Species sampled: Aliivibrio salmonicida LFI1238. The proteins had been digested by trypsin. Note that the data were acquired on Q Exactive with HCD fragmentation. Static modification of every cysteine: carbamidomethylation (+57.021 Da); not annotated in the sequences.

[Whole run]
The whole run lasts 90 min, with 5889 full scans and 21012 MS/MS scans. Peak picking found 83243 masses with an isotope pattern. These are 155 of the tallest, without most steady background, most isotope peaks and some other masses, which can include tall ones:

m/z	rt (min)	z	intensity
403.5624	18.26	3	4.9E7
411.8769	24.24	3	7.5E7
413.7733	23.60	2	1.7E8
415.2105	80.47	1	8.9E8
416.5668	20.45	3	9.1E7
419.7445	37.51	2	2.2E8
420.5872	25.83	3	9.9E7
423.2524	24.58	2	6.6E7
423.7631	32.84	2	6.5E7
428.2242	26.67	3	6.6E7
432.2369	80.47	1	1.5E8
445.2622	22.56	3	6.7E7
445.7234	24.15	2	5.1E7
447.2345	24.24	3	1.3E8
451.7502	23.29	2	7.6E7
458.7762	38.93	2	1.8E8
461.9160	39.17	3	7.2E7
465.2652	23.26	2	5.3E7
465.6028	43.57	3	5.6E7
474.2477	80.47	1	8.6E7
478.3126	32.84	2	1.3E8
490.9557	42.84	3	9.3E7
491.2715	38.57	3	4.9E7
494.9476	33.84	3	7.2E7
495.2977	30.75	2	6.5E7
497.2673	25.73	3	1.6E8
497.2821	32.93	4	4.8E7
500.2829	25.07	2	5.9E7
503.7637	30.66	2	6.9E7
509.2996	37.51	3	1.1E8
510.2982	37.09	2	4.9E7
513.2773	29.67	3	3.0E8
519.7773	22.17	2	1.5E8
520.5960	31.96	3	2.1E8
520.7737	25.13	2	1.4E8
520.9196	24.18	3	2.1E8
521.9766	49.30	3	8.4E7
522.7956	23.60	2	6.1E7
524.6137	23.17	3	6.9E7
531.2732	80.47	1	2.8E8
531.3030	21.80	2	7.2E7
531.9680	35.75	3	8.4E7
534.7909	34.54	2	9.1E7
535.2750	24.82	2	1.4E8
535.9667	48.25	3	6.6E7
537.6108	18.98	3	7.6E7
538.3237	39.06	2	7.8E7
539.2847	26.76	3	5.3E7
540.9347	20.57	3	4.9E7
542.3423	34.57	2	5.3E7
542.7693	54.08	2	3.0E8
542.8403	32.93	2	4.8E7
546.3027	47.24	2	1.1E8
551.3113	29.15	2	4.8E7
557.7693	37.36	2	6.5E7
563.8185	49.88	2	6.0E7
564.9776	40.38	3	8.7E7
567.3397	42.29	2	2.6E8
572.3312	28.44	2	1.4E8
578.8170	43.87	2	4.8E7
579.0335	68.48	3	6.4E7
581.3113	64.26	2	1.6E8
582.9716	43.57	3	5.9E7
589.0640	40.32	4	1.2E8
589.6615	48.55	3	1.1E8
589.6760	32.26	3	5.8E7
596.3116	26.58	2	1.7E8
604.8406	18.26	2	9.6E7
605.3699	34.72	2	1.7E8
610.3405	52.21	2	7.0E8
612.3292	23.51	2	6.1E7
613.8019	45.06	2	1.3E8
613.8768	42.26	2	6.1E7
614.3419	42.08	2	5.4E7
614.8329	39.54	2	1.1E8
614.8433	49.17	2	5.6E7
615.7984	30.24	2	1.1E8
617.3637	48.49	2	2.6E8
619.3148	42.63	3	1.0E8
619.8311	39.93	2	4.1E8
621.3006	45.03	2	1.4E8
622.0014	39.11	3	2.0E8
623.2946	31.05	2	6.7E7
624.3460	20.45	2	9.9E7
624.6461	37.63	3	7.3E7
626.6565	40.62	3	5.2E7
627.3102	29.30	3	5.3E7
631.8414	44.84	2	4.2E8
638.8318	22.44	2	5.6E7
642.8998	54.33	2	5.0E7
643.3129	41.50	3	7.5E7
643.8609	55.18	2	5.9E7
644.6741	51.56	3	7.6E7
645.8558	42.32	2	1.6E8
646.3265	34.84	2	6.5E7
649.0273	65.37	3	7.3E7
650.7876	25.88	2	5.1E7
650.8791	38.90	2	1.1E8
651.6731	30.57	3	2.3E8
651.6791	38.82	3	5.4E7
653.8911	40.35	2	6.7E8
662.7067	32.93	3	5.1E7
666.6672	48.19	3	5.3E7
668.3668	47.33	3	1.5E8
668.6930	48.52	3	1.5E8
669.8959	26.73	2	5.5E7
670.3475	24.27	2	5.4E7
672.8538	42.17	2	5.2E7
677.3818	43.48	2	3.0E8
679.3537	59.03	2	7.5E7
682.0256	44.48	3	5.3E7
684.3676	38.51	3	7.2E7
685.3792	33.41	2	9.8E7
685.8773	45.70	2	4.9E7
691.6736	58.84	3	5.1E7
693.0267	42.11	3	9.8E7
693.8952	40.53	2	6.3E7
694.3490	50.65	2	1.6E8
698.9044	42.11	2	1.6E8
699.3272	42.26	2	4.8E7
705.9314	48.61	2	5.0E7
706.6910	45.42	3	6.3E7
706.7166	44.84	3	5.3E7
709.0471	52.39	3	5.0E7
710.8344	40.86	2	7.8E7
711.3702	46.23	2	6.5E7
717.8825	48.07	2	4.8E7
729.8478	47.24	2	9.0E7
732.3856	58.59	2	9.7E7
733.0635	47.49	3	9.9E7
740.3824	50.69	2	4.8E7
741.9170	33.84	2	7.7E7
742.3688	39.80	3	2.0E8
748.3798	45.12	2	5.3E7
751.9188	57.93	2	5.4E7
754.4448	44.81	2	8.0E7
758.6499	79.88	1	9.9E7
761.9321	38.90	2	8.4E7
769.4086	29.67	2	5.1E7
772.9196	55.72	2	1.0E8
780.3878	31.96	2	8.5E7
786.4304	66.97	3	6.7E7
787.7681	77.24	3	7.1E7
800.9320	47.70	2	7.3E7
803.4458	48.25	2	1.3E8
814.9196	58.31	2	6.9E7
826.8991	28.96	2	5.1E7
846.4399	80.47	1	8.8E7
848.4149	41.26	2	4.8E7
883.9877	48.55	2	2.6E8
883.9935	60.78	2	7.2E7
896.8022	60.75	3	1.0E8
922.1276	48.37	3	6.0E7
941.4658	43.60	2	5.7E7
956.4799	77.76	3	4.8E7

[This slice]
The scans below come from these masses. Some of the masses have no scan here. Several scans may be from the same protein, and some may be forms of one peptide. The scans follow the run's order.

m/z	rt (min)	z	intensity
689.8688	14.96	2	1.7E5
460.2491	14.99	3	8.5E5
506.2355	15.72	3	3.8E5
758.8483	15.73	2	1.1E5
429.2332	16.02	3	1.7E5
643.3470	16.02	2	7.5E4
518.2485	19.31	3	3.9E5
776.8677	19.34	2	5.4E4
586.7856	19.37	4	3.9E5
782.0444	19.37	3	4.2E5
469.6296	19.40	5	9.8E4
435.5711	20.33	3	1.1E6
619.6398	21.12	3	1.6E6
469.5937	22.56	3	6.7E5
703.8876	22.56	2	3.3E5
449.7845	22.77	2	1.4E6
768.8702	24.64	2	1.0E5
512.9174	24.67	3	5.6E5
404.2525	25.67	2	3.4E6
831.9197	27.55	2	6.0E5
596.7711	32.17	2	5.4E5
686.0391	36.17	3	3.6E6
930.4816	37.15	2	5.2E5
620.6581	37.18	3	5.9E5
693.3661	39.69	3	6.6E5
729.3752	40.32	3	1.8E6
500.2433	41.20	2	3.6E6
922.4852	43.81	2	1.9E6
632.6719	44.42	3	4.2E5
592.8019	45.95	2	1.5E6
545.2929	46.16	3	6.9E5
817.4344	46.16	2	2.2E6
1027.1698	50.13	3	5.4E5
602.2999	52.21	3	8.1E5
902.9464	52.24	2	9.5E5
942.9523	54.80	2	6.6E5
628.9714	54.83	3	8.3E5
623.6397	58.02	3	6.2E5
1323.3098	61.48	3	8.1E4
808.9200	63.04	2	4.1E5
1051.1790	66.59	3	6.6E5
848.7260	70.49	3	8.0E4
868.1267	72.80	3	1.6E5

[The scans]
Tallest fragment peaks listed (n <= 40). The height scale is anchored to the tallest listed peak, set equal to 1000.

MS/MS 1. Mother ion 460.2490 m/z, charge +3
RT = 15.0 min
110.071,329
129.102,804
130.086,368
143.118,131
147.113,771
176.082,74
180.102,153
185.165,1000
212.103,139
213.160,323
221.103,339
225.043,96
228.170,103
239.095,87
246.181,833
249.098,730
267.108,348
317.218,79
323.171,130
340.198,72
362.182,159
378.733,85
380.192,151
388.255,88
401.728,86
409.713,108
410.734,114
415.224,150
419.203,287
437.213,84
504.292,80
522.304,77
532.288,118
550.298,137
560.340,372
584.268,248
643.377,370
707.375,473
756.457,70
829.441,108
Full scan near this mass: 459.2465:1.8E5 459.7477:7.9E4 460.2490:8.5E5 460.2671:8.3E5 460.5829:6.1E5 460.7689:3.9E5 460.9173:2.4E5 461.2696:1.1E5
Fragment matches: y1 = 147.113, y2 = 246.181, y7 = 829.441, y7 2+ = 415.224, b2 = 267.108, b3 = 380.192, b4 = 437.213, b5 = 550.298, y1-H2O = 129.102, y1-NH3 = 130.086, y2-H2O = 228.170, b2-H2O = 249.098, b3-H2O = 362.182, b4-H2O = 419.203, b5-H2O = 532.288, a5 = 522.304, int PN = 212.103, int PNK = 340.198, int PNKED = 584.268, H immonium = 110.071
Leading candidate: EHLGLPNKEDVK
Est. probability: 99%
Protein: Phosphomethylpyrimidine synthase (thiC, B6EGV1)
Likely also present: VLM[Oxidation]TAAAVK [z=2] - b2 = 213.160, y3 = 317.218, y4 = 388.255, y6 = 560.340, y7 = 707.375

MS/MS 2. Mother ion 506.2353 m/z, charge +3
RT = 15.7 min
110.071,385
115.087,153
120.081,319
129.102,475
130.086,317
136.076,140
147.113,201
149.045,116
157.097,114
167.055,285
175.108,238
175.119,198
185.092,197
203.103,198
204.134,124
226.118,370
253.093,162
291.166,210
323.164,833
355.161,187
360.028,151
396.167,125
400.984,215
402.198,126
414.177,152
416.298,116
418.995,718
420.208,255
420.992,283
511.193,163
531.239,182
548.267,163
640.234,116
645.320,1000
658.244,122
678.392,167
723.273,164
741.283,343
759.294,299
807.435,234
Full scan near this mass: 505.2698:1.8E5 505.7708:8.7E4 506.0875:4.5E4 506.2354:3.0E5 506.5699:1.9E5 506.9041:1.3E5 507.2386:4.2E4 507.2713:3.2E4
Fragment matches: y1 = 147.113, y2 = 204.134, y3 = 291.166, y4 = 420.208, y5 = 548.267, y6 = 645.320, y6 2+ = 323.164, b3 = 414.177, b5 = 658.244, b6 = 759.294, y1-H2O = 129.102, y1-NH3 = 130.086, y4-H2O = 402.198, y5-NH3 = 531.239, b3-H2O = 396.167, b4-H2O = 511.193, b5-H2O = 640.234, b6-H2O = 741.283, int PQ = 226.118, int HD = 253.093, int PQE = 355.161, H immonium = 110.071, F immonium = 120.081
Leading candidate: EFHDETLPQESGK
Est. probability: 99%
Protein: Phosphomethylpyrimidine synthase (thiC, B6EGV1)

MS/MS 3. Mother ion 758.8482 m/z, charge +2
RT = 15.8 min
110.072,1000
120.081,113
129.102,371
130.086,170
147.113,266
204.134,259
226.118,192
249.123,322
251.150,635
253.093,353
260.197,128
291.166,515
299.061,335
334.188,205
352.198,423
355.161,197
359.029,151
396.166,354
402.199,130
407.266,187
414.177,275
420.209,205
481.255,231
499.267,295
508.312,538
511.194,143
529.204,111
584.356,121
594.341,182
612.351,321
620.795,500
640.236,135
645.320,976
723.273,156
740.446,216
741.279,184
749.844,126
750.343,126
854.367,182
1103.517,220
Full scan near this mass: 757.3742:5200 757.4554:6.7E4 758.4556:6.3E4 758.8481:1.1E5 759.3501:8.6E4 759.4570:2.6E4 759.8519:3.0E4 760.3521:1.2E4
The same neutral mass as scan 2, in a different charge state and at about the same time. Recurring here: that scan's b3, y1, y2, y3, y4 and y6.
Fragment matches: y1 = 147.113, y2 = 204.134, y3 = 291.166, y4 = 420.209, y6 = 645.320, y10 = 1103.517, y11 2+ = 620.795, b3 = 414.177, b4 = 529.204, y1-H2O = 129.102, y1-NH3 = 130.086, y4-H2O = 402.199, b3-H2O = 396.166, b4-H2O = 511.194, b5-H2O = 640.236, b6-H2O = 741.279, b7-H2O = 854.367, a2 = 249.123, prec-H2O 2+ = 749.844, prec-NH3 2+ = 750.343, int PQ = 226.118, int HD = 253.093, int PQE = 355.161, H immonium = 110.072, F immonium = 120.081
Leading candidate: EFHDETLPQESGK
Est. probability: 99%
Protein: Phosphomethylpyrimidine synthase (thiC, B6EGV1)

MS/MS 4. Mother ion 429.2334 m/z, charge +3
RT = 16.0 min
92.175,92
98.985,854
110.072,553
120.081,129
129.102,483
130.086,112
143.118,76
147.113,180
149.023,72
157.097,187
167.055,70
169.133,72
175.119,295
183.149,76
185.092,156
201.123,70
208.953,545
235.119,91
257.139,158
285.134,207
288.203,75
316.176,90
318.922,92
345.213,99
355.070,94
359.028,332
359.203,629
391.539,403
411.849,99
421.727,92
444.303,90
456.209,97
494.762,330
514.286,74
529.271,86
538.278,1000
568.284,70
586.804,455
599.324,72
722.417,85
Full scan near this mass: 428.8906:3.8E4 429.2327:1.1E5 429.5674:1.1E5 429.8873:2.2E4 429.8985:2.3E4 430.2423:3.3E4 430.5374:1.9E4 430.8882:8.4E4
Fragment matches: y1 = 175.119, y2 = 288.203, y3 = 444.303, y6 2+ = 359.203, y9 2+ = 494.762, y10 2+ = 538.278, y11 2+ = 586.804, y11 3+ = 391.539, y5-NH3 = 599.324, y10-H2O 2+ = 529.271, a2 = 183.149, int PSGVD = 456.209
Leading candidate: IPSGVDTGDRIR
Est. probability: 99%
Protein: Chaperone protein DnaJ (dnaJ, B6EKA0)

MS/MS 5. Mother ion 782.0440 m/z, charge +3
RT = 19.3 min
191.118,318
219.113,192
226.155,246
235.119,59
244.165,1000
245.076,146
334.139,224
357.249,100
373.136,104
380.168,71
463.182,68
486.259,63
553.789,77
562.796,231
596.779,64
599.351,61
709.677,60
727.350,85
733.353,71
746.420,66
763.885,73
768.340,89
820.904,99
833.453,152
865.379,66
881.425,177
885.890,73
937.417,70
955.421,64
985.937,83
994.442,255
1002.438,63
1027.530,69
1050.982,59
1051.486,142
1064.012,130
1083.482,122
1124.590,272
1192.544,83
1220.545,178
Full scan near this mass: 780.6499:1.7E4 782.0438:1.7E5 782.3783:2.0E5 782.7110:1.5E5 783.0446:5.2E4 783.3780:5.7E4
Fragment matches: y2 = 244.165, y3 = 357.249, y6 = 599.351, y7 = 746.420, y8 = 833.453, y10 = 1027.530, y11 = 1124.590, y11 2+ = 562.796, y14 2+ = 763.885, y15 2+ = 820.904, b2 = 219.113, b3 = 334.139, b4 = 463.182, b8 = 955.421, b9 = 1083.482, b10 = 1220.545, b17 2+ = 937.417, b18 2+ = 994.442, b19 2+ = 1050.982, y2-H2O = 226.155, y11-H2O 2+ = 553.789, b18-NH3 2+ = 985.937, a2 = 191.118, a10 = 1192.544, int HP = 235.119, int DE = 245.076, int DEQ = 373.136, int NHQ = 380.168, b19 2+ 13C = 1051.486
Leading candidate: FADEQLNHQHPGHSFGANLPK
Est. probability: 99%
Protein: Phosphomethylpyrimidine synthase (thiC, B6EGV1)

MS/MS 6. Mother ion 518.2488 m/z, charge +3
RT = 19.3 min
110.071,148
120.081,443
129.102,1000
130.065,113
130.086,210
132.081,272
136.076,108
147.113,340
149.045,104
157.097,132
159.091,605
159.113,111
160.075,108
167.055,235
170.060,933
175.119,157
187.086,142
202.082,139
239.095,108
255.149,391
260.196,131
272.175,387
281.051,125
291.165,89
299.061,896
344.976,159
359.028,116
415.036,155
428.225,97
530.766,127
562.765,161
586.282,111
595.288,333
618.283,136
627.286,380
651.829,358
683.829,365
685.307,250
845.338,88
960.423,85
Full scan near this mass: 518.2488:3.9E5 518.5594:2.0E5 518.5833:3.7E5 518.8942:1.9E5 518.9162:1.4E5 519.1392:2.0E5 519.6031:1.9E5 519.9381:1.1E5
Fragment matches: y1 = 147.113, y2 = 260.196, y9 2+ = 562.765, y10 2+ = 627.286, y11 2+ = 683.829, y1-H2O = 129.102, y1-NH3 = 130.086, y9-CH4SO 2+ = 530.766, y10-CH4SO 2+ = 595.288, y10-H2O 2+ = 618.283, y11-CH4SO 2+ = 651.829, a2 = 272.175, W immonium = 159.091
Leading candidate: WIEDRTDTEM[Oxidation]LK
Est. probability: 90%
Protein: Phosphomethylpyrimidine synthase (thiC, B6EGV1)
Likely also present: GVNSGFFCPCHGSK [z=3] - b2 = 157.097, y3 = 291.165, y4 = 428.225, y6 = 685.307, y7 = 845.338

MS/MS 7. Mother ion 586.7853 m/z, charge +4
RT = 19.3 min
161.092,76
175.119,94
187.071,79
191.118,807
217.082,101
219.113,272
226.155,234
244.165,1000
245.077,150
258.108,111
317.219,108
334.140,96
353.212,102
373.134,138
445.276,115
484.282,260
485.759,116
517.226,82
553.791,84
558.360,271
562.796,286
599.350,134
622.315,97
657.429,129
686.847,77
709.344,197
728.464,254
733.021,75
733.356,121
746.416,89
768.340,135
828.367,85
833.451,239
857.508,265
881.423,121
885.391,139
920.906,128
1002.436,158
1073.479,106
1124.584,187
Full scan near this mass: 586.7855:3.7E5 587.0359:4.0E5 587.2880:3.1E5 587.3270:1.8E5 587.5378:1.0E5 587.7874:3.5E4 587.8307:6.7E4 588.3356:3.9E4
The same neutral mass as scan 5, at another charge and at about the same time. Shared peaks include scan 5's b2, b3, y2, y6, y7, y8, y11 and y11 2+.
Fragment matches: y2 = 244.165, y6 = 599.350, y7 = 746.416, y8 = 833.451, y9 2+ = 485.759, y11 = 1124.584, y11 2+ = 562.796, y19 3+ = 709.344, y20 3+ = 733.021, b2 = 219.113, b3 = 334.140, y2-H2O = 226.155, y11-H2O 2+ = 553.791, y12-H2O 2+ = 622.315, y13-NH3 2+ = 686.847, a2 = 191.118, int AD = 187.071, int DE-CO = 217.082, int DE = 245.077, int EQ = 258.108, int DEQ = 373.134, int NHQH = 517.226, y20 3+ 13C = 733.356
Leading candidate: FADEQLNHQHPGHSFGANLPK
Est. probability: 99%
Protein: Phosphomethylpyrimidine synthase (thiC, B6EGV1)

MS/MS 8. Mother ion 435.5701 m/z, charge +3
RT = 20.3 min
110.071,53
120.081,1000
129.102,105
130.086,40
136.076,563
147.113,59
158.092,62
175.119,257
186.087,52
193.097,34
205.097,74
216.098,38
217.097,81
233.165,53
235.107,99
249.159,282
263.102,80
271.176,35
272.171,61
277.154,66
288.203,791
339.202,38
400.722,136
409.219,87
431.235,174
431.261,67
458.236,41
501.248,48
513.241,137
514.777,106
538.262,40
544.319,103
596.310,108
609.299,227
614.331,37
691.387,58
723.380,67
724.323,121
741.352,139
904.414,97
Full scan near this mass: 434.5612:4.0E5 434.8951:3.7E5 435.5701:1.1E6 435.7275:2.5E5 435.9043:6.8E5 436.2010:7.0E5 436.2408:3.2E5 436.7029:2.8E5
Fragment matches: y1 = 175.119, y2 = 288.203, y7 2+ = 400.722, y8 2+ = 458.236, y9 2+ = 514.777, y10 2+ = 596.310, b2 = 277.154, y1-NH3 = 158.092, y2-NH3 = 271.176, a2 = 249.159, Y immonium = 136.076
Leading candidate: IYIDGSRPDIR
Est. probability: 99%
Protein: Phosphomethylpyrimidine synthase (thiC, B6EGV1)

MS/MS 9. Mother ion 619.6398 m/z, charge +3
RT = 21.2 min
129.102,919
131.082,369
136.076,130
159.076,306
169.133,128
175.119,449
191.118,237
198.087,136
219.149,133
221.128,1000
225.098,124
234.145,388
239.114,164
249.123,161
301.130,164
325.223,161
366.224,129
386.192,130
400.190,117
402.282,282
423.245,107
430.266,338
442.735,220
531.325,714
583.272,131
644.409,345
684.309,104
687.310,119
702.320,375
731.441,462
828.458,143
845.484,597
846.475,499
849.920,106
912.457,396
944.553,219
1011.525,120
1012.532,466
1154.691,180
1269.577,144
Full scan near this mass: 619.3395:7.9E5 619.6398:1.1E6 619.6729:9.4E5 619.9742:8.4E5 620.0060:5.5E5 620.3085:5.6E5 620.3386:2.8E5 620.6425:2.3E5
Fragment matches: y2 = 234.145, y4 = 430.266, y10 = 1012.532, y16 2+ = 849.920, b2 = 159.076, b3-H2O = 198.087, a2 = 131.082, Y immonium = 136.076
Leading candidate: ASGSELYHPAVDAEPVKS
Est. probability: 60%
Protein: Phosphomethylpyrimidine synthase (thiC, B6EGV1), if the peptide is right
Likely also present: TFQTHSPIVNSIEVKR [z=3] - y1 = 175.119, b2 = 249.123, y3 = 402.282, y4 = 531.325, y5 = 644.409, b6 = 702.320, y6 = 731.441, y7 = 845.484, b8 = 912.457, y8 = 944.553, b9 = 1011.525, y10 = 1154.691

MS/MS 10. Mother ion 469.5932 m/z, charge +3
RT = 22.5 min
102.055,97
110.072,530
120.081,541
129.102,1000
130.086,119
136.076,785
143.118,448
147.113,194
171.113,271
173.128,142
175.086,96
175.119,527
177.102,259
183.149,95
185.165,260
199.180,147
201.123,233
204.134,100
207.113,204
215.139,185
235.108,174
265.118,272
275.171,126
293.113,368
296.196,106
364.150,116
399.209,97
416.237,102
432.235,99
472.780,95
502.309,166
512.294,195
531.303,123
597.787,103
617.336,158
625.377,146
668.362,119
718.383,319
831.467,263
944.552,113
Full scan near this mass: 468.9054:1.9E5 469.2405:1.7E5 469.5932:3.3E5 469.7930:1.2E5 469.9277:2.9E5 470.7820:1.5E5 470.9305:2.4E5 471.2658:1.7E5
Fragment matches: y1 = 175.119, y4 = 502.309, y5 = 617.336, y6 = 718.383, y7 = 831.467, y7 2+ = 416.237, y8 = 944.552, y8 2+ = 472.780, b2 = 171.113, a2 = 143.118, int AYE = 364.150, E immonium = 102.055, Y immonium = 136.076
Leading candidate: VAYEILTDAQKR
Est. probability: 99%
Protein: Chaperone protein DnaJ (dnaJ, B6EKA0)

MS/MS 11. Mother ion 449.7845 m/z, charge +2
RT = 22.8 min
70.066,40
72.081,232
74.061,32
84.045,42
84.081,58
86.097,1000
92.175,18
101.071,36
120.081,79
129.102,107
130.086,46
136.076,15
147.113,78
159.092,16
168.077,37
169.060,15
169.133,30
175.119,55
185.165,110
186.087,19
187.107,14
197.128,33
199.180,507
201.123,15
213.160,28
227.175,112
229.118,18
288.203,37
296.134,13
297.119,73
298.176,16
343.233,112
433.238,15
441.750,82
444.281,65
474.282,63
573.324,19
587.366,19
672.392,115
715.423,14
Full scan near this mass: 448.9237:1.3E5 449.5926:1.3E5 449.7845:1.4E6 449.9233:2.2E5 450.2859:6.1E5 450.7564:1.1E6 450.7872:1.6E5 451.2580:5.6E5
Fragment matches: y1 = 147.113, y3 = 343.233, y4 = 444.281, y5 = 573.324, y6 = 672.392, b2 = 227.175, y1-H2O = 129.102, y1-NH3 = 130.086, a2 = 199.180, int PV-CO = 169.133, int IV-CO = 185.165, int PV = 197.128, int VE-CO = 201.123, int IV = 213.160, int VE = 229.118, int TPV = 298.176, P immonium = 70.066, V immonium = 72.081, T immonium = 74.061, E-H2O immonium = 84.045, K-NH3 immonium = 84.081, L/I immonium = 86.097
Leading candidate: LIVETPVK
Est. probability: 99%
Protein: Chaperone protein DnaJ (dnaJ, B6EKA0)

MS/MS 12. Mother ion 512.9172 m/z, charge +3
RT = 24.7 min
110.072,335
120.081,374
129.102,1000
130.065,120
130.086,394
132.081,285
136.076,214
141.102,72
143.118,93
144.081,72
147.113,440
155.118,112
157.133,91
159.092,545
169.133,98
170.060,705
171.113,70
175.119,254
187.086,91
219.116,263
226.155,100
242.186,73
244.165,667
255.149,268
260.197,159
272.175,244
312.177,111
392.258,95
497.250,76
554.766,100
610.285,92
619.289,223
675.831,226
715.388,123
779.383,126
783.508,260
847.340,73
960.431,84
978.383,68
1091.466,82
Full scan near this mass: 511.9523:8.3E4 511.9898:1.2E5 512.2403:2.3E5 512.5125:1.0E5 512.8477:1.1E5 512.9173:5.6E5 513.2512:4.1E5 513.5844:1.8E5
Against scan 6, this peptide measures about 15.99 Da lighter. The peaks in common include that scan's y1 and y2. Moved by the same mass, divided by the ion's charge: scan 6's y9 2+ to 554.766, y10 2+ to 619.289, y11 2+ to 675.831.
Fragment matches: y1 = 147.113, y2 = 260.197, y8 2+ = 497.250, y9 2+ = 554.766, y10 2+ = 619.289, y11 2+ = 675.831, y1-H2O = 129.102, y1-NH3 = 130.086, y2-H2O = 242.186, y10-H2O 2+ = 610.285, a2 = 272.175, W immonium = 159.092
Leading candidate: WIEDRTDTEMLK
Est. probability: 99%
Protein: Phosphomethylpyrimidine synthase (thiC, B6EGV1)

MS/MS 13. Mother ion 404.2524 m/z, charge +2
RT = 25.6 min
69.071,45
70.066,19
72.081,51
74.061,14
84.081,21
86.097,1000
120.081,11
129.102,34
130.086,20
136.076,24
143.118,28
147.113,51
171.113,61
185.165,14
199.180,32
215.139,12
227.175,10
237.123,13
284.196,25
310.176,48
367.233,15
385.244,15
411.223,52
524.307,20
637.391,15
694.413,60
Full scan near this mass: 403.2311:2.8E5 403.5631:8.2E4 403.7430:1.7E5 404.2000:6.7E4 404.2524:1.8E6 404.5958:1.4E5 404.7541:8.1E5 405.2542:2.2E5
Fragment matches: y1 = 147.113, y2 = 310.176, y3 = 411.223, y4 = 524.307, y5 = 637.391, y6 = 694.413, b2 = 171.113, b3 = 284.196, y1-H2O = 129.102, y1-NH3 = 130.086, a2 = 143.118, int LI-CO = 199.180, int IT = 215.139, int LI = 227.175, int GLIT = 385.244, T immonium = 74.061, K-NH3 immonium = 84.081, L/I immonium = 86.097, Y immonium = 136.076
Leading candidate: IGLITYK
Est. probability: 99%
Protein: Phosphomethylpyrimidine synthase (thiC, B6EGV1)

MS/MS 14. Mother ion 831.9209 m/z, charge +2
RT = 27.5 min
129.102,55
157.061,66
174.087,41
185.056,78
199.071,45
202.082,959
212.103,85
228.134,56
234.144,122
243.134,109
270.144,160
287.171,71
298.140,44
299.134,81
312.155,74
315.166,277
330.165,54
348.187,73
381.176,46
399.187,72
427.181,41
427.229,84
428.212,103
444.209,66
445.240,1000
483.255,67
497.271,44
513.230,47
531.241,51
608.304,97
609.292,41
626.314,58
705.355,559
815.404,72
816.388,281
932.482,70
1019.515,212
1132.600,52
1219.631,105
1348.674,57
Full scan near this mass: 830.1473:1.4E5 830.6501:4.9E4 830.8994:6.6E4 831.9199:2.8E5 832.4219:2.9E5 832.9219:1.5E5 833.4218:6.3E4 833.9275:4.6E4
Fragment matches: y2 = 234.144, y3 = 348.187, y4 = 445.240, y5 = 608.304, y6 = 705.355, y8 = 932.482, y9 = 1019.515, y10 = 1132.600, y11 = 1219.631, y12 = 1348.674, b2 = 202.082, b3 = 315.166, b4 = 444.209, b5 = 531.241, y1-H2O = 129.102, y4-H2O = 427.229, y4-NH3 = 428.212, y7-H2O = 815.404, y7-NH3 = 816.388, b2-NH3 = 185.056, b3-NH3 = 298.140, b4-NH3 = 427.181, b5-H2O = 513.230, b6-H2O = 626.314, a2 = 174.087, a3 = 287.171, int PN = 212.103, int NI = 228.134, int IE = 243.134, int PNS = 299.134, int IES-H2O = 312.155, int IES = 330.165
Leading candidate: SNIESLSVQPYPNSK
Est. probability: 99%
Protein: Phosphomethylpyrimidine synthase (thiC, B6EGV1)

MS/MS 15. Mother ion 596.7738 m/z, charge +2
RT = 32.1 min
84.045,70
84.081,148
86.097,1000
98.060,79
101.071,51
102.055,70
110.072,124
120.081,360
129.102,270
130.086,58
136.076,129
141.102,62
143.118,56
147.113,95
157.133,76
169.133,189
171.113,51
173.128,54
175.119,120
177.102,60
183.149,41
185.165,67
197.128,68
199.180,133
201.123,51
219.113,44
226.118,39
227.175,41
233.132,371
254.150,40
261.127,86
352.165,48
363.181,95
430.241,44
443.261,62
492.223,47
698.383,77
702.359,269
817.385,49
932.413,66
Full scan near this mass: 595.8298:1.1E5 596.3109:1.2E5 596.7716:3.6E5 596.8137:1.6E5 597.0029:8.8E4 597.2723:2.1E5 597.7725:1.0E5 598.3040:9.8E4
Fragment matches: y1 = 175.119, y3 = 363.181, y4 = 492.223, y6 = 702.359, y7 = 817.385, y8 = 932.413, b2 = 261.127, b2-CH4SO = 197.128, a2 = 233.132, E-H2O immonium = 84.045, L/I immonium = 86.097, E immonium = 102.055
Leading candidate: M[Oxidation]LDDPLEGMR
Est. probability: 90%
Protein: Phosphomethylpyrimidine synthase (thiC, B6EGV1)

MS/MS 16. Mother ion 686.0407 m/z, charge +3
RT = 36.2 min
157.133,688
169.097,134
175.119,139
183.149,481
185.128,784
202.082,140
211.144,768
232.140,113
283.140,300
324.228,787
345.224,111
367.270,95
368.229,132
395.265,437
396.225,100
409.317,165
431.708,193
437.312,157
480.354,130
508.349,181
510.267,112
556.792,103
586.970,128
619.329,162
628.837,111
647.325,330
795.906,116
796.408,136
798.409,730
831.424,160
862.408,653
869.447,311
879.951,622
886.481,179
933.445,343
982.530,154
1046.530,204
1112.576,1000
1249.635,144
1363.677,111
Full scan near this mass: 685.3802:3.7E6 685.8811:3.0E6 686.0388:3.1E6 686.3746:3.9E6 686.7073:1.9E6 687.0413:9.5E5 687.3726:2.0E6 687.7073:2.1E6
Fragment matches: y1 = 175.119, y2 = 232.140, y3 = 345.224, y8 = 886.481, y10 = 1112.576, y10 2+ = 556.792, y11 = 1249.635, y12 = 1363.677, y14 2+ = 795.906, y15 2+ = 831.424, y16 2+ = 879.951, y16 3+ = 586.970, b2 = 185.128, b4 = 395.265, y8-NH3 = 869.447, a2 = 157.133, a4 = 367.270, int PA = 169.097, int PAN = 283.140, int IPAN = 396.225, int PANIN = 510.267, int PANINH = 647.325, y14 2+ 13C = 796.408
Leading candidate: AIIPANINHPEAEPMIIGR
Est. probability: 99%
Protein: Phosphomethylpyrimidine synthase (thiC, B6EGV1)
Likely also present: LPLLAPM[Oxidation]SEVAGR [z=2] - b2 = 211.144, b3 = 324.228, b4 = 437.312, b5 = 508.349, y8 = 862.408, y9 = 933.445, y10 = 1046.530

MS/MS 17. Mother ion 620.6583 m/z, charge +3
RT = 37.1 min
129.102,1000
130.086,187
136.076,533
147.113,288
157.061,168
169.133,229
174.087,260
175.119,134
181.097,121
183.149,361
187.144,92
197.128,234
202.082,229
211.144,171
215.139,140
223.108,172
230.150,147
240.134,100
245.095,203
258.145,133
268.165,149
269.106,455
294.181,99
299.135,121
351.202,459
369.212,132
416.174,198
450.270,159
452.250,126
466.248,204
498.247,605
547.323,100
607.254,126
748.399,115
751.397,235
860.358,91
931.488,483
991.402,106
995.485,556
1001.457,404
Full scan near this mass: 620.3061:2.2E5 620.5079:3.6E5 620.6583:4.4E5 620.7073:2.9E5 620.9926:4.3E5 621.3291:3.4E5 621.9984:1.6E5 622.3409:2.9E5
Fragment matches: y1 = 147.113, y6 = 751.397, y8 = 995.485, y8 2+ = 498.247, b2 = 202.082, b3 = 299.135, y1-H2O = 129.102, y1-NH3 = 130.086, y2-H2O = 258.145, y8-CH4SO = 931.488, y8-CH4SO 2+ = 466.248, b8-H2O = 748.399, a2 = 174.087, int PIG = 268.165, int PVP = 294.181, int PIGT = 369.212, int PM[Oxidation]YQA = 607.254, Y immonium = 136.076
Leading candidate: NSPVPIGTVPM[Oxidation]YQALEK
Est. probability: 90%
Protein: Phosphomethylpyrimidine synthase (thiC, B6EGV1)

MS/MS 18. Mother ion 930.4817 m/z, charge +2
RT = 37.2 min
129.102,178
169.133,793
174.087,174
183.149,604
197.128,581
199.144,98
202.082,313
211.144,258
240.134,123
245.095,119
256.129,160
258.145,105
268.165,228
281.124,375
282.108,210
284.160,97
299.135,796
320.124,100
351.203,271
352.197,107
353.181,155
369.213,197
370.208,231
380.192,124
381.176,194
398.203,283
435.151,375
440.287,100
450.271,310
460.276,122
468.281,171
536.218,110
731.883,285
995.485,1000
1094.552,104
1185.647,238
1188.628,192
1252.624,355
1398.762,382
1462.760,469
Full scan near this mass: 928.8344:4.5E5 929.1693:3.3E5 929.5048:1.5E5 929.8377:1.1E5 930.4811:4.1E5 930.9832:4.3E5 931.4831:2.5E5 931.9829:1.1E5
Same neutral mass as scan 17, at another charge and at about the same time. Shared peaks include that scan's b2, b3 and y8.
Fragment matches: y4 = 460.276, y8 = 995.485, y9 = 1094.552, y11 = 1252.624, y13 = 1462.760, y13 2+ = 731.883, b2 = 202.082, b3 = 299.135, b4 = 398.203, y1-H2O = 129.102, y2-H2O = 258.145, y11-CH4SO = 1188.628, y13-CH4SO = 1398.762, b3-H2O = 281.124, b3-NH3 = 282.108, b4-H2O = 380.192, b4-NH3 = 381.176, a2 = 174.087, a4 = 370.208, int PV-CO = 169.133, int PI-CO = 183.149, int PV = 197.128, int PI = 211.144, int PM[Oxidation] = 245.095, int PIG = 268.165, int SPV = 284.160, int PIGT = 369.213, int PIGTV = 468.281, int PM[Oxidation]YQ = 536.218
Leading candidate: NSPVPIGTVPM[Oxidation]YQALEK
Est. probability: 90%
Protein: Phosphomethylpyrimidine synthase (thiC, B6EGV1)

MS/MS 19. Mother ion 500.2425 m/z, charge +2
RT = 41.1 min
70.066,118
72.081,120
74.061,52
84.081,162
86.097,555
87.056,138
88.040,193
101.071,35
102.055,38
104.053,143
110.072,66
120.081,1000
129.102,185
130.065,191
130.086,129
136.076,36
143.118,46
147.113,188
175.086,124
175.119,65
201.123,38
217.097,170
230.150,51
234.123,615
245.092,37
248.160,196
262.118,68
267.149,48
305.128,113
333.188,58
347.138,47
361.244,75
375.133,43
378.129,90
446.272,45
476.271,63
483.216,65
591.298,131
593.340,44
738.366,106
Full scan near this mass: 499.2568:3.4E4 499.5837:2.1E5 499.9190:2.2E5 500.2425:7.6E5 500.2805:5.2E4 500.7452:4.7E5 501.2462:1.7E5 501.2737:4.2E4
Fragment matches: y1 = 147.113, y2 = 248.160, y3 = 361.244, y4 = 476.271, y5 = 591.298, y6 = 738.366, b2 = 262.118, y1-H2O = 129.102, y1-NH3 = 130.086, y2-H2O = 230.150, b2-NH3 = 245.092, a1 = 87.056, a2 = 234.123, int FDD = 378.129, T immonium = 74.061, K-NH3 immonium = 84.081, L/I immonium = 86.097, D immonium = 88.040, F immonium = 120.081
Leading candidate: NFFDDLTK
Est. probability: 99%
Protein: Chaperone protein DnaJ (dnaJ, B6EKA0)

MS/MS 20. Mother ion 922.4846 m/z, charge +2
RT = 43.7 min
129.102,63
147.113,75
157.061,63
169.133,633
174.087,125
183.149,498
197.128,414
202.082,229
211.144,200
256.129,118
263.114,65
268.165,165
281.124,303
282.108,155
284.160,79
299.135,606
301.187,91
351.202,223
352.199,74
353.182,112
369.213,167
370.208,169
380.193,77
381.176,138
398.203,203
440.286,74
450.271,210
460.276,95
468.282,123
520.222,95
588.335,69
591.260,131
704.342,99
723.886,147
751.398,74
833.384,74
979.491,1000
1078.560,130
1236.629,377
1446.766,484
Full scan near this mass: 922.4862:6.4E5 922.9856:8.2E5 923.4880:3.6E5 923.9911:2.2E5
Compared with scan 18, this peptide measures about 15.99 Da lighter. Recurring here: scan 18's b2, b3, b4 and y4. Moved by the same mass, divided by the ion's charge: scan 18's y8 to 979.491, y9 to 1078.560, y11 to 1236.629, y13 to 1446.766, y13 2+ to 723.886.
Fragment matches: y1 = 147.113, y4 = 460.276, y5 = 588.335, y6 = 751.398, y8 = 979.491, y9 = 1078.560, y11 = 1236.629, y13 = 1446.766, y13 2+ = 723.886, b2 = 202.082, b3 = 299.135, b4 = 398.203, y1-H2O = 129.102, b3-H2O = 281.124, b3-NH3 = 282.108, b4-H2O = 380.193, b4-NH3 = 381.176, a2 = 174.087, a4 = 370.208, int PV-CO = 169.133, int PI-CO = 183.149, int PV = 197.128, int PI = 211.144, int PIG = 268.165, int SPV = 284.160, int PIGT = 369.213, int PIGTV = 468.282, int PMYQ = 520.222, int PMYQA = 591.260, int PMYQAL = 704.342
Leading candidate: NSPVPIGTVPMYQALEK
Est. probability: 99%
Protein: Phosphomethylpyrimidine synthase (thiC, B6EGV1)

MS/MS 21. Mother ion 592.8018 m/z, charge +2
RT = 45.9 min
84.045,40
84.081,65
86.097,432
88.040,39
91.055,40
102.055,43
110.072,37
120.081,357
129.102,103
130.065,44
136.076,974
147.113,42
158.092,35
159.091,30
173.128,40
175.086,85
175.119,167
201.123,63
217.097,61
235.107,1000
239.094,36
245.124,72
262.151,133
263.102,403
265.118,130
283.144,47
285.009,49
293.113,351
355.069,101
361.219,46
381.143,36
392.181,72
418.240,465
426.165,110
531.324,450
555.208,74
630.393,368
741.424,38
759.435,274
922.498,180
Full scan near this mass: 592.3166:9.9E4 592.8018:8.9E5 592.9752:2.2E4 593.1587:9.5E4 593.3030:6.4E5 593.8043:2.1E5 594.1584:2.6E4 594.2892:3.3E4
Fragment matches: y1 = 175.119, y2 = 262.151, y3 = 361.219, y4 = 418.240, y5 = 531.324, y6 = 630.393, y7 = 759.435, y8 = 922.498, b2 = 263.102, b3 = 426.165, b4 = 555.208, y1-NH3 = 158.092, y2-NH3 = 245.124, y7-H2O = 741.424, a1 = 88.040, a2 = 235.107, int YE-CO = 265.118, int YE = 293.113, int YEV = 392.181, E-H2O immonium = 84.045, L/I immonium = 86.097, E immonium = 102.055, F immonium = 120.081, Y immonium = 136.076
Leading candidate: DFYEVLGVSR
Est. probability: 99%
Protein: Chaperone protein DnaJ (dnaJ, B6EKA0)

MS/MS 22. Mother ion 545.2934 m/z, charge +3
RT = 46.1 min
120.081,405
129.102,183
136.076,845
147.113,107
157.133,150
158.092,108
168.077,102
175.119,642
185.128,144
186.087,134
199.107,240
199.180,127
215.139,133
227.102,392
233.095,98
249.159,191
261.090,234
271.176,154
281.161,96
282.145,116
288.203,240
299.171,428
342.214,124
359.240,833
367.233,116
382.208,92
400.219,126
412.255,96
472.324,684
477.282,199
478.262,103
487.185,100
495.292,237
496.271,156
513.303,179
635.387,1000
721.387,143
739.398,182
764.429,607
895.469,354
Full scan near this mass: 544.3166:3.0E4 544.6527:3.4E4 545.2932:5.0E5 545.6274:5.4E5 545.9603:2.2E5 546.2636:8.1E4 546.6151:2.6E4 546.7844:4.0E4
Fragment matches: y1 = 175.119, y2 = 288.203, y3 = 359.240, y4 = 472.324, y5 = 635.387, y6 = 764.429, y7 = 895.469, b2 = 186.087, b3 = 299.171, b4 = 412.255, b5 = 513.303, b7 = 739.398, y3-NH3 = 342.214, b2-H2O = 168.077, b3-H2O = 281.161, b3-NH3 = 282.145, b5-H2O = 495.292, b5-NH3 = 496.271, b7-H2O = 721.387, a2 = 158.092, a3 = 271.176, int IA-CO = 157.133, int IA = 185.128, int TP = 199.107, int IT = 215.139, int PE = 227.102, int EM-CO = 233.095, int EM = 261.090, int PEME = 487.185, Y immonium = 136.076
Leading candidate: QGIITPEMEYIAIR
Est. probability: 99%
Protein: Phosphomethylpyrimidine synthase (thiC, B6EGV1)

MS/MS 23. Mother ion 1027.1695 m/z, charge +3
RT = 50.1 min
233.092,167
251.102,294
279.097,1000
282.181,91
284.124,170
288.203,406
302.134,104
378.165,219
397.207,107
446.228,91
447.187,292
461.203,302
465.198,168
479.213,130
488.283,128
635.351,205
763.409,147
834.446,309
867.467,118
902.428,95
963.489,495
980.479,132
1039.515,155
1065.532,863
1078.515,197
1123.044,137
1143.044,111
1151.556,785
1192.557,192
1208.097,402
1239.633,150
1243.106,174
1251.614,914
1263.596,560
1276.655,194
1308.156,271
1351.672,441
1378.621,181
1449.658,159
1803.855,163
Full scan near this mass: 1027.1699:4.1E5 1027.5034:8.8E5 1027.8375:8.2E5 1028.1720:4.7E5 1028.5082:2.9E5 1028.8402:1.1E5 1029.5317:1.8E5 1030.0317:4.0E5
Fragment matches: y2 = 288.203, y4 = 488.283, y5 = 635.351, y6 = 763.409, y7 = 834.446, y8 = 963.489, y9 = 1078.515, y10 = 1192.557, y11 = 1263.596, y12 = 1378.621, y13 = 1449.658, y17 = 1803.855, y17 2+ = 902.428, y18 2+ = 980.479, y20 2+ = 1065.532, y21 2+ = 1123.044, y22 2+ = 1151.556, y23 2+ = 1208.097, y24 2+ = 1251.614, y25 2+ = 1308.156, y26 2+ = 1351.672, b2 = 279.097, b3 = 378.165, b4 = 465.198, b12 = 1276.655, y22-NH3 2+ = 1143.044, y24-NH3 2+ = 1243.106, b4-H2O = 447.187, a2 = 251.102, int DVS-H2O = 284.124, int DVS = 302.134
Leading candidate: YDVSLSLGDGLRPGSIADANDEAQFAELR
Est. probability: 99%
Protein: Phosphomethylpyrimidine synthase (thiC, B6EGV1)

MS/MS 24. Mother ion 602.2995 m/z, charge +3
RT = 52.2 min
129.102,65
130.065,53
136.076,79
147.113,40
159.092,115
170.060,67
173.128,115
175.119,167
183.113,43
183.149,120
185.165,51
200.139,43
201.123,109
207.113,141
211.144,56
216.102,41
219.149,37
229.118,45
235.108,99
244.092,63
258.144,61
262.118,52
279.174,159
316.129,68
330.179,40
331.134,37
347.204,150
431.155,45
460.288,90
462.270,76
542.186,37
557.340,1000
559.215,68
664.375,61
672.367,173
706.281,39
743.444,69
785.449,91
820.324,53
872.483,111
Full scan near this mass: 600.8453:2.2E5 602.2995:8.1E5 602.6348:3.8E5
Fragment matches: y1 = 175.119, y3 = 347.204, y4 = 460.288, y5 = 557.340, y5 2+ = 279.174, y6 = 672.367, y7 = 785.449, y8 = 872.483, b2 = 316.129, b3 = 431.155, b4 = 559.215, b5 = 706.281, b6 = 820.324, y3-NH3 = 330.179, b4-NH3 = 542.186, int LS-CO = 173.128, int LS-H2O = 183.113, int PI-CO = 183.149, int LS = 201.123, int PI = 211.144, int LD = 229.118, int DQ = 244.092, int FN = 262.118, W immonium = 159.092
Leading candidate: WEDQFNLSLDPITAR
Est. probability: 99%
Protein: Phosphomethylpyrimidine synthase (thiC, B6EGV1)

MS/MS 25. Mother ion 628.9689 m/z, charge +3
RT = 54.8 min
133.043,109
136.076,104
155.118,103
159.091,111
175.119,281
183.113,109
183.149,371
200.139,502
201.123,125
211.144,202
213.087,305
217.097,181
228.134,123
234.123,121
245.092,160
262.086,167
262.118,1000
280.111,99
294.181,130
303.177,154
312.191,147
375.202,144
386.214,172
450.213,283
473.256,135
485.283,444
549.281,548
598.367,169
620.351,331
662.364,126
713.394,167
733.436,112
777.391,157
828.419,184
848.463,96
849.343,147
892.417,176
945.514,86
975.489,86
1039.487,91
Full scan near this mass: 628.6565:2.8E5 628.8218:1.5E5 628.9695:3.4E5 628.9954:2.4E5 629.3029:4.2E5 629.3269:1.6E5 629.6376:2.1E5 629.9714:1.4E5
Fragment matches: y1 = 175.119, y2 = 303.177, y3 = 450.213, y4 = 549.281, y5 = 662.364, y6 = 777.391, y7 = 892.417, y8 = 1039.487, b2 = 262.118, b3 = 375.202, y3-CH4SO = 386.214, y3-NH3 2+ = 217.097, y4-CH4SO = 485.283, y5-CH4SO = 598.367, y6-CH4SO = 713.394, y7-CH4SO = 828.419, y8-CH4SO = 975.489, b2-NH3 = 245.092, a2 = 234.123, int IP-CO = 183.149, int NI-CO = 200.139, int IP = 211.144, int NI = 228.134, int TC = 262.086, int PIT-H2O = 294.181, int PIT = 312.191, C(cam) immonium = 133.043
Leading candidate: FNIPITCFDDIVM[Oxidation]QR
Est. probability: 99%
Protein: HTH-type transcriptional regulator HexR (hexR, B6EHQ5)

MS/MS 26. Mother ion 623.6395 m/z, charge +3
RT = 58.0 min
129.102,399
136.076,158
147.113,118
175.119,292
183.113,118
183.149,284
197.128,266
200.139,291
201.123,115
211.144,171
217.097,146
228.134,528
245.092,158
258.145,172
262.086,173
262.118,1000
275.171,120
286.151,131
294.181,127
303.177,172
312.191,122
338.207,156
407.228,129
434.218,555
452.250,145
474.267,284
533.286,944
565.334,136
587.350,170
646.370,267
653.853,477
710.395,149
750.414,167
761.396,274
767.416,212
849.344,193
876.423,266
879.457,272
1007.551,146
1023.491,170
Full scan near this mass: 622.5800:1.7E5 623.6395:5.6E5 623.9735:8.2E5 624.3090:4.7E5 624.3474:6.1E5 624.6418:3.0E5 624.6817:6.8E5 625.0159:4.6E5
Against scan 25, the neutral mass is about 15.99 Da lighter. Recurring here: that scan's b2, y1 and y2. Shifted by that mass: scan 25's y3 to 434.218, y4 to 533.286, y5 to 646.370, y6 to 761.396, y7 to 876.423.
Fragment matches: y1 = 175.119, y2 = 303.177, y3 = 434.218, y4 = 533.286, y5 = 646.370, y6 = 761.396, y7 = 876.423, y8 = 1023.491, b2 = 262.118, y2-NH3 = 286.151, b2-NH3 = 245.092, int IP-CO = 183.149, int NI-CO = 200.139, int IP = 211.144, int NI = 228.134, int TC = 262.086, int PIT-H2O = 294.181, int PIT = 312.191
Leading candidate: FNIPITCFDDIVMQR
Est. probability: 99%
Protein: HTH-type transcriptional regulator HexR (hexR, B6EHQ5)

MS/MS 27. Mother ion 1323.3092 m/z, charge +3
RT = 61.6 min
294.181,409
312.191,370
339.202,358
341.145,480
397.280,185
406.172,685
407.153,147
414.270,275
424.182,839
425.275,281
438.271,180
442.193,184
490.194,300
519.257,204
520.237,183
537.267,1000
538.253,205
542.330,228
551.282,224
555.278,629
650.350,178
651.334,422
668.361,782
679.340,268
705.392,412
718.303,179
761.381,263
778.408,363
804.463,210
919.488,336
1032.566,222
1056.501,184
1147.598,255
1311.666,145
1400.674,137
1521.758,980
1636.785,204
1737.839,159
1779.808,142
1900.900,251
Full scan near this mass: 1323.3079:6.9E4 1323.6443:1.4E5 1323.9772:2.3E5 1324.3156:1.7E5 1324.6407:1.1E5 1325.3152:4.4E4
Fragment matches: y4 = 414.270, y5 = 542.330, y6 = 705.392, y7 = 804.463, y8 = 919.488, y9 = 1032.566, y10 = 1147.598, y13 = 1521.758, y13 2+ = 761.381, y14 = 1636.785, y15 = 1737.839, y16 = 1900.900, b3 = 341.145, b4 = 442.193, b5 = 555.278, b6 = 668.361, b4-H2O = 424.182, b5-H2O = 537.267, b5-NH3 = 538.253, b6-H2O = 650.350, b6-NH3 = 651.334, int PTL-H2O = 294.181, int PTL = 312.191, int PIQ = 339.202, int PTLI = 425.275, int LIPN = 438.271, int DPNY = 490.194, int PNEPI = 551.282, int PNEPIQ = 679.340, int PNYDID = 718.303
Leading candidate: ENPTLIPNEPIQVYDTSGVYTDPNYDIDVYQGLPK
Est. probability: 90%
Protein: Phosphomethylpyrimidine synthase (thiC, B6EGV1)

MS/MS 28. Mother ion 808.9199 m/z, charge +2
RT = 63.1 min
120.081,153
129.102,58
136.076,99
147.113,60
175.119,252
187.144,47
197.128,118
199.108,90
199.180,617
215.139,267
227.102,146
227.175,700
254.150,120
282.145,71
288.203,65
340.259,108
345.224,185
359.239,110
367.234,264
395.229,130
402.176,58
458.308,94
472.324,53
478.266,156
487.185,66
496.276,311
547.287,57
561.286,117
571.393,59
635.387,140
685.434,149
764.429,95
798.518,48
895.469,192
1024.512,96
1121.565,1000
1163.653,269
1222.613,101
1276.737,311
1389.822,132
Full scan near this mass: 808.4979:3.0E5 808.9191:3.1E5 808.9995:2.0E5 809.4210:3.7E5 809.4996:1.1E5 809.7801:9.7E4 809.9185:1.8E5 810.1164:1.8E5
Relative to scan 22, this peptide measures about 17.03 Da lighter. The peaks in common include scan 22's y1, y2, y3, y4, y5, y6 and y7. Moved by the same mass: scan 22's b3 to 282.145, b4 to 395.229, b5 to 496.276.
Fragment matches: y1 = 175.119, y2 = 288.203, y3 = 359.239, y4 = 472.324, y5 = 635.387, y6 = 764.429, y7 = 895.469, y8 = 1024.512, y9 = 1121.565, y9 2+ = 561.286, y10 = 1222.613, b3 = 282.145, b4 = 395.229, b5 = 496.276, b5-H2O = 478.266, a3 = 254.150, a4 = 367.234, int IT-CO = 187.144, int IT-H2O = 197.128, int TP = 199.108, int II-CO = 199.180, int IT = 215.139, int PE = 227.102, int II = 227.175, int PEME = 487.185, Y immonium = 136.076
Leading candidate: [Gln->pyro-Glu]-QGIITPEMEYIAIR
Est. probability: 99%
Protein: Phosphomethylpyrimidine synthase (thiC, B6EGV1)

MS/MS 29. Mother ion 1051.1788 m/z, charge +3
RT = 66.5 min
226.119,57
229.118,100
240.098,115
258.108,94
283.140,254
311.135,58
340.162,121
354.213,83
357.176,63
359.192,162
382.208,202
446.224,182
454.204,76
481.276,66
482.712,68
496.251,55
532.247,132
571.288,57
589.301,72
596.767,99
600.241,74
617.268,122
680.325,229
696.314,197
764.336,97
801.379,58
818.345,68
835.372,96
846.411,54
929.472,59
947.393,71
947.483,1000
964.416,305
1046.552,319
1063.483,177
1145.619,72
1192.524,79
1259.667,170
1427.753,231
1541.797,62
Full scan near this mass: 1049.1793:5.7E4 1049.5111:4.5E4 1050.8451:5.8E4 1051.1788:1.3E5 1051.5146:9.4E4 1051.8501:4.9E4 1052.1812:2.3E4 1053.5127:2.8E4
Fragment matches: no ion series assigned
Leading candidate: unknown

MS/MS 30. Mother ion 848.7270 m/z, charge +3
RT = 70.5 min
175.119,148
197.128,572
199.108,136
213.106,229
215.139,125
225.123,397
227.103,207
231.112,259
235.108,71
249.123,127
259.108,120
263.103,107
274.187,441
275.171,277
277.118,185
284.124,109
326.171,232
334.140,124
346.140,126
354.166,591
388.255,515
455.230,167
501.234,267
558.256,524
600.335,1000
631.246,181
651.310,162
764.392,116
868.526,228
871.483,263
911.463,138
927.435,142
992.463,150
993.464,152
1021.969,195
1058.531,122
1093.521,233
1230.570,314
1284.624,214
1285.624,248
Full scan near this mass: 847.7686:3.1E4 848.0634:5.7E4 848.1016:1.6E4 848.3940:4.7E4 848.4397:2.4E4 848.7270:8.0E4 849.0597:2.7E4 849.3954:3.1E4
Fragment matches: no ion series assigned
Leading candidate: unassigned

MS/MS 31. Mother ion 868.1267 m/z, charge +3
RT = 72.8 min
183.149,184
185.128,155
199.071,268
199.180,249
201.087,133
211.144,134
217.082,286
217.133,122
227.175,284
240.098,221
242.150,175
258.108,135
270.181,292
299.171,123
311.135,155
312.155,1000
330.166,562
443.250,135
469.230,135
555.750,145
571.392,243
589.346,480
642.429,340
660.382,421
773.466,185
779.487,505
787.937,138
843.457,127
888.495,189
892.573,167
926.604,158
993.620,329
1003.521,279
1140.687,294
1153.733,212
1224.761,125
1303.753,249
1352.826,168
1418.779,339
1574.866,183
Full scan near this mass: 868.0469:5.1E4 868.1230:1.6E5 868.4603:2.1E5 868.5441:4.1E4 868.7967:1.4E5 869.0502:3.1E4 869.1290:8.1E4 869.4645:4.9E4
Fragment matches: y5 = 571.392, y6 = 642.429, y7 = 779.487, y8 = 892.573, y9 = 993.620, y10 = 1140.687, y11 = 1303.753, y12 = 1418.779, y14 = 1574.866, y14 2+ = 787.937, b2 = 217.082, b3 = 330.166, b4 = 443.250, y15-NH3 2+ = 843.457, b2-H2O = 199.071, b3-H2O = 312.155, int LI-CO = 199.180, int AE = 201.087, int LI = 227.175, int EQ-H2O = 240.098, int AGL = 242.150, int EQ = 258.108
Leading candidate: DTLIEQAEQGVDYFTIHAGLLLR
Est. probability: 90%
Protein: Phosphomethylpyrimidine synthase (thiC, B6EGV1)
Likely also present: ALLQGVGGLDTLYANLDDIAPLGFR [z=3] - b2 = 185.128, y5 = 589.346, y6 = 660.382, y7 = 773.466, y8 = 888.495, y9 = 1003.521

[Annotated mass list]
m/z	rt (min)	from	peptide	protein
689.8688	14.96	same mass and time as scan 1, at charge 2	EHLGLPNKEDVK	thiC
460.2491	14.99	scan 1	EHLGLPNKEDVK	thiC
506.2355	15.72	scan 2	EFHDETLPQESGK	thiC
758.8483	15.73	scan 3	EFHDETLPQESGK	thiC
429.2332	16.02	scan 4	IPSGVDTGDRIR	dnaJ
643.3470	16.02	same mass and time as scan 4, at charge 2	IPSGVDTGDRIR	dnaJ
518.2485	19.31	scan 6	WIEDRTDTEM[Oxidation]LK	thiC
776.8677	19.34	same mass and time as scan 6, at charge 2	WIEDRTDTEM[Oxidation]LK	thiC
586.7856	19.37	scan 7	FADEQLNHQHPGHSFGANLPK	thiC
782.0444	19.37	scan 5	FADEQLNHQHPGHSFGANLPK	thiC
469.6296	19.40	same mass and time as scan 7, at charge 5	FADEQLNHQHPGHSFGANLPK	thiC
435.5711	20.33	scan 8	IYIDGSRPDIR	thiC
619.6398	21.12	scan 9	ASGSELYHPAVDAEPVKS (uncertain)	thiC, if the peptide is right
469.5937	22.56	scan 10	VAYEILTDAQKR	dnaJ
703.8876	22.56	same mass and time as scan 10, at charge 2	VAYEILTDAQKR	dnaJ
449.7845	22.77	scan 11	LIVETPVK	dnaJ
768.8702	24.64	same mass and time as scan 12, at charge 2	WIEDRTDTEMLK	thiC
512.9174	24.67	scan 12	WIEDRTDTEMLK	thiC
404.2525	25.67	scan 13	IGLITYK	thiC
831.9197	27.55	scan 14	SNIESLSVQPYPNSK	thiC
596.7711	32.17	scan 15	M[Oxidation]LDDPLEGMR	thiC
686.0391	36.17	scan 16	AIIPANINHPEAEPMIIGR	thiC
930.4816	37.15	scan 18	NSPVPIGTVPM[Oxidation]YQALEK	thiC
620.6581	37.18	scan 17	NSPVPIGTVPM[Oxidation]YQALEK	thiC
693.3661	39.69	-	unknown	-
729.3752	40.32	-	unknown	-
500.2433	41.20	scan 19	NFFDDLTK	dnaJ
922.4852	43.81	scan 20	NSPVPIGTVPMYQALEK	thiC
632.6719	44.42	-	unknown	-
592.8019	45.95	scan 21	DFYEVLGVSR	dnaJ
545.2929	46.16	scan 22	QGIITPEMEYIAIR	thiC
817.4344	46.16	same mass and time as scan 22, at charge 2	QGIITPEMEYIAIR	thiC
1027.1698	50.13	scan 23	YDVSLSLGDGLRPGSIADANDEAQFAELR	thiC
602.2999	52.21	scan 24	WEDQFNLSLDPITAR	thiC
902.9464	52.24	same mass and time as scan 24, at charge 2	WEDQFNLSLDPITAR	thiC
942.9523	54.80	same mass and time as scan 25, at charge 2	FNIPITCFDDIVM[Oxidation]QR	hexR
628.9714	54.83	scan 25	FNIPITCFDDIVM[Oxidation]QR	hexR
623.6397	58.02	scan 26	FNIPITCFDDIVMQR	hexR
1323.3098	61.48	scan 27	ENPTLIPNEPIQVYDTSGVYTDPNYDIDVYQGLPK	thiC
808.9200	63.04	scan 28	[Gln->pyro-Glu]-QGIITPEMEYIAIR	thiC
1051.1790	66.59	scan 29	unknown	-
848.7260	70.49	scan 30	unknown	-
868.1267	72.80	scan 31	DTLIEQAEQGVDYFTIHAGLLLR	thiC

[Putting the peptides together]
- Scans 1, 2, 3, 5, 6, 7, 8, 12, 13, 14, 15, 16, 17, 18, 20, 22, 23, 24, 27, 28 and 31: 15 peptides of Phosphomethylpyrimidine synthase (thiC, B6EGV1). These scans cover residues 14-28, 30-40, 58-92, 97-108, 152-165, 173-193, 209-227, 283-299, 314-336, 383-411, 497-515, 546-573 and 614-623 of its 648 residues. Scan 9 may belong here too.
- Scans 4, 10, 11, 19 and 21: 5 peptides of Chaperone protein DnaJ (dnaJ, B6EKA0). These scans cover residues 5-14, 52-63, 220-231, 329-336 and 373-380 of its 380 residues.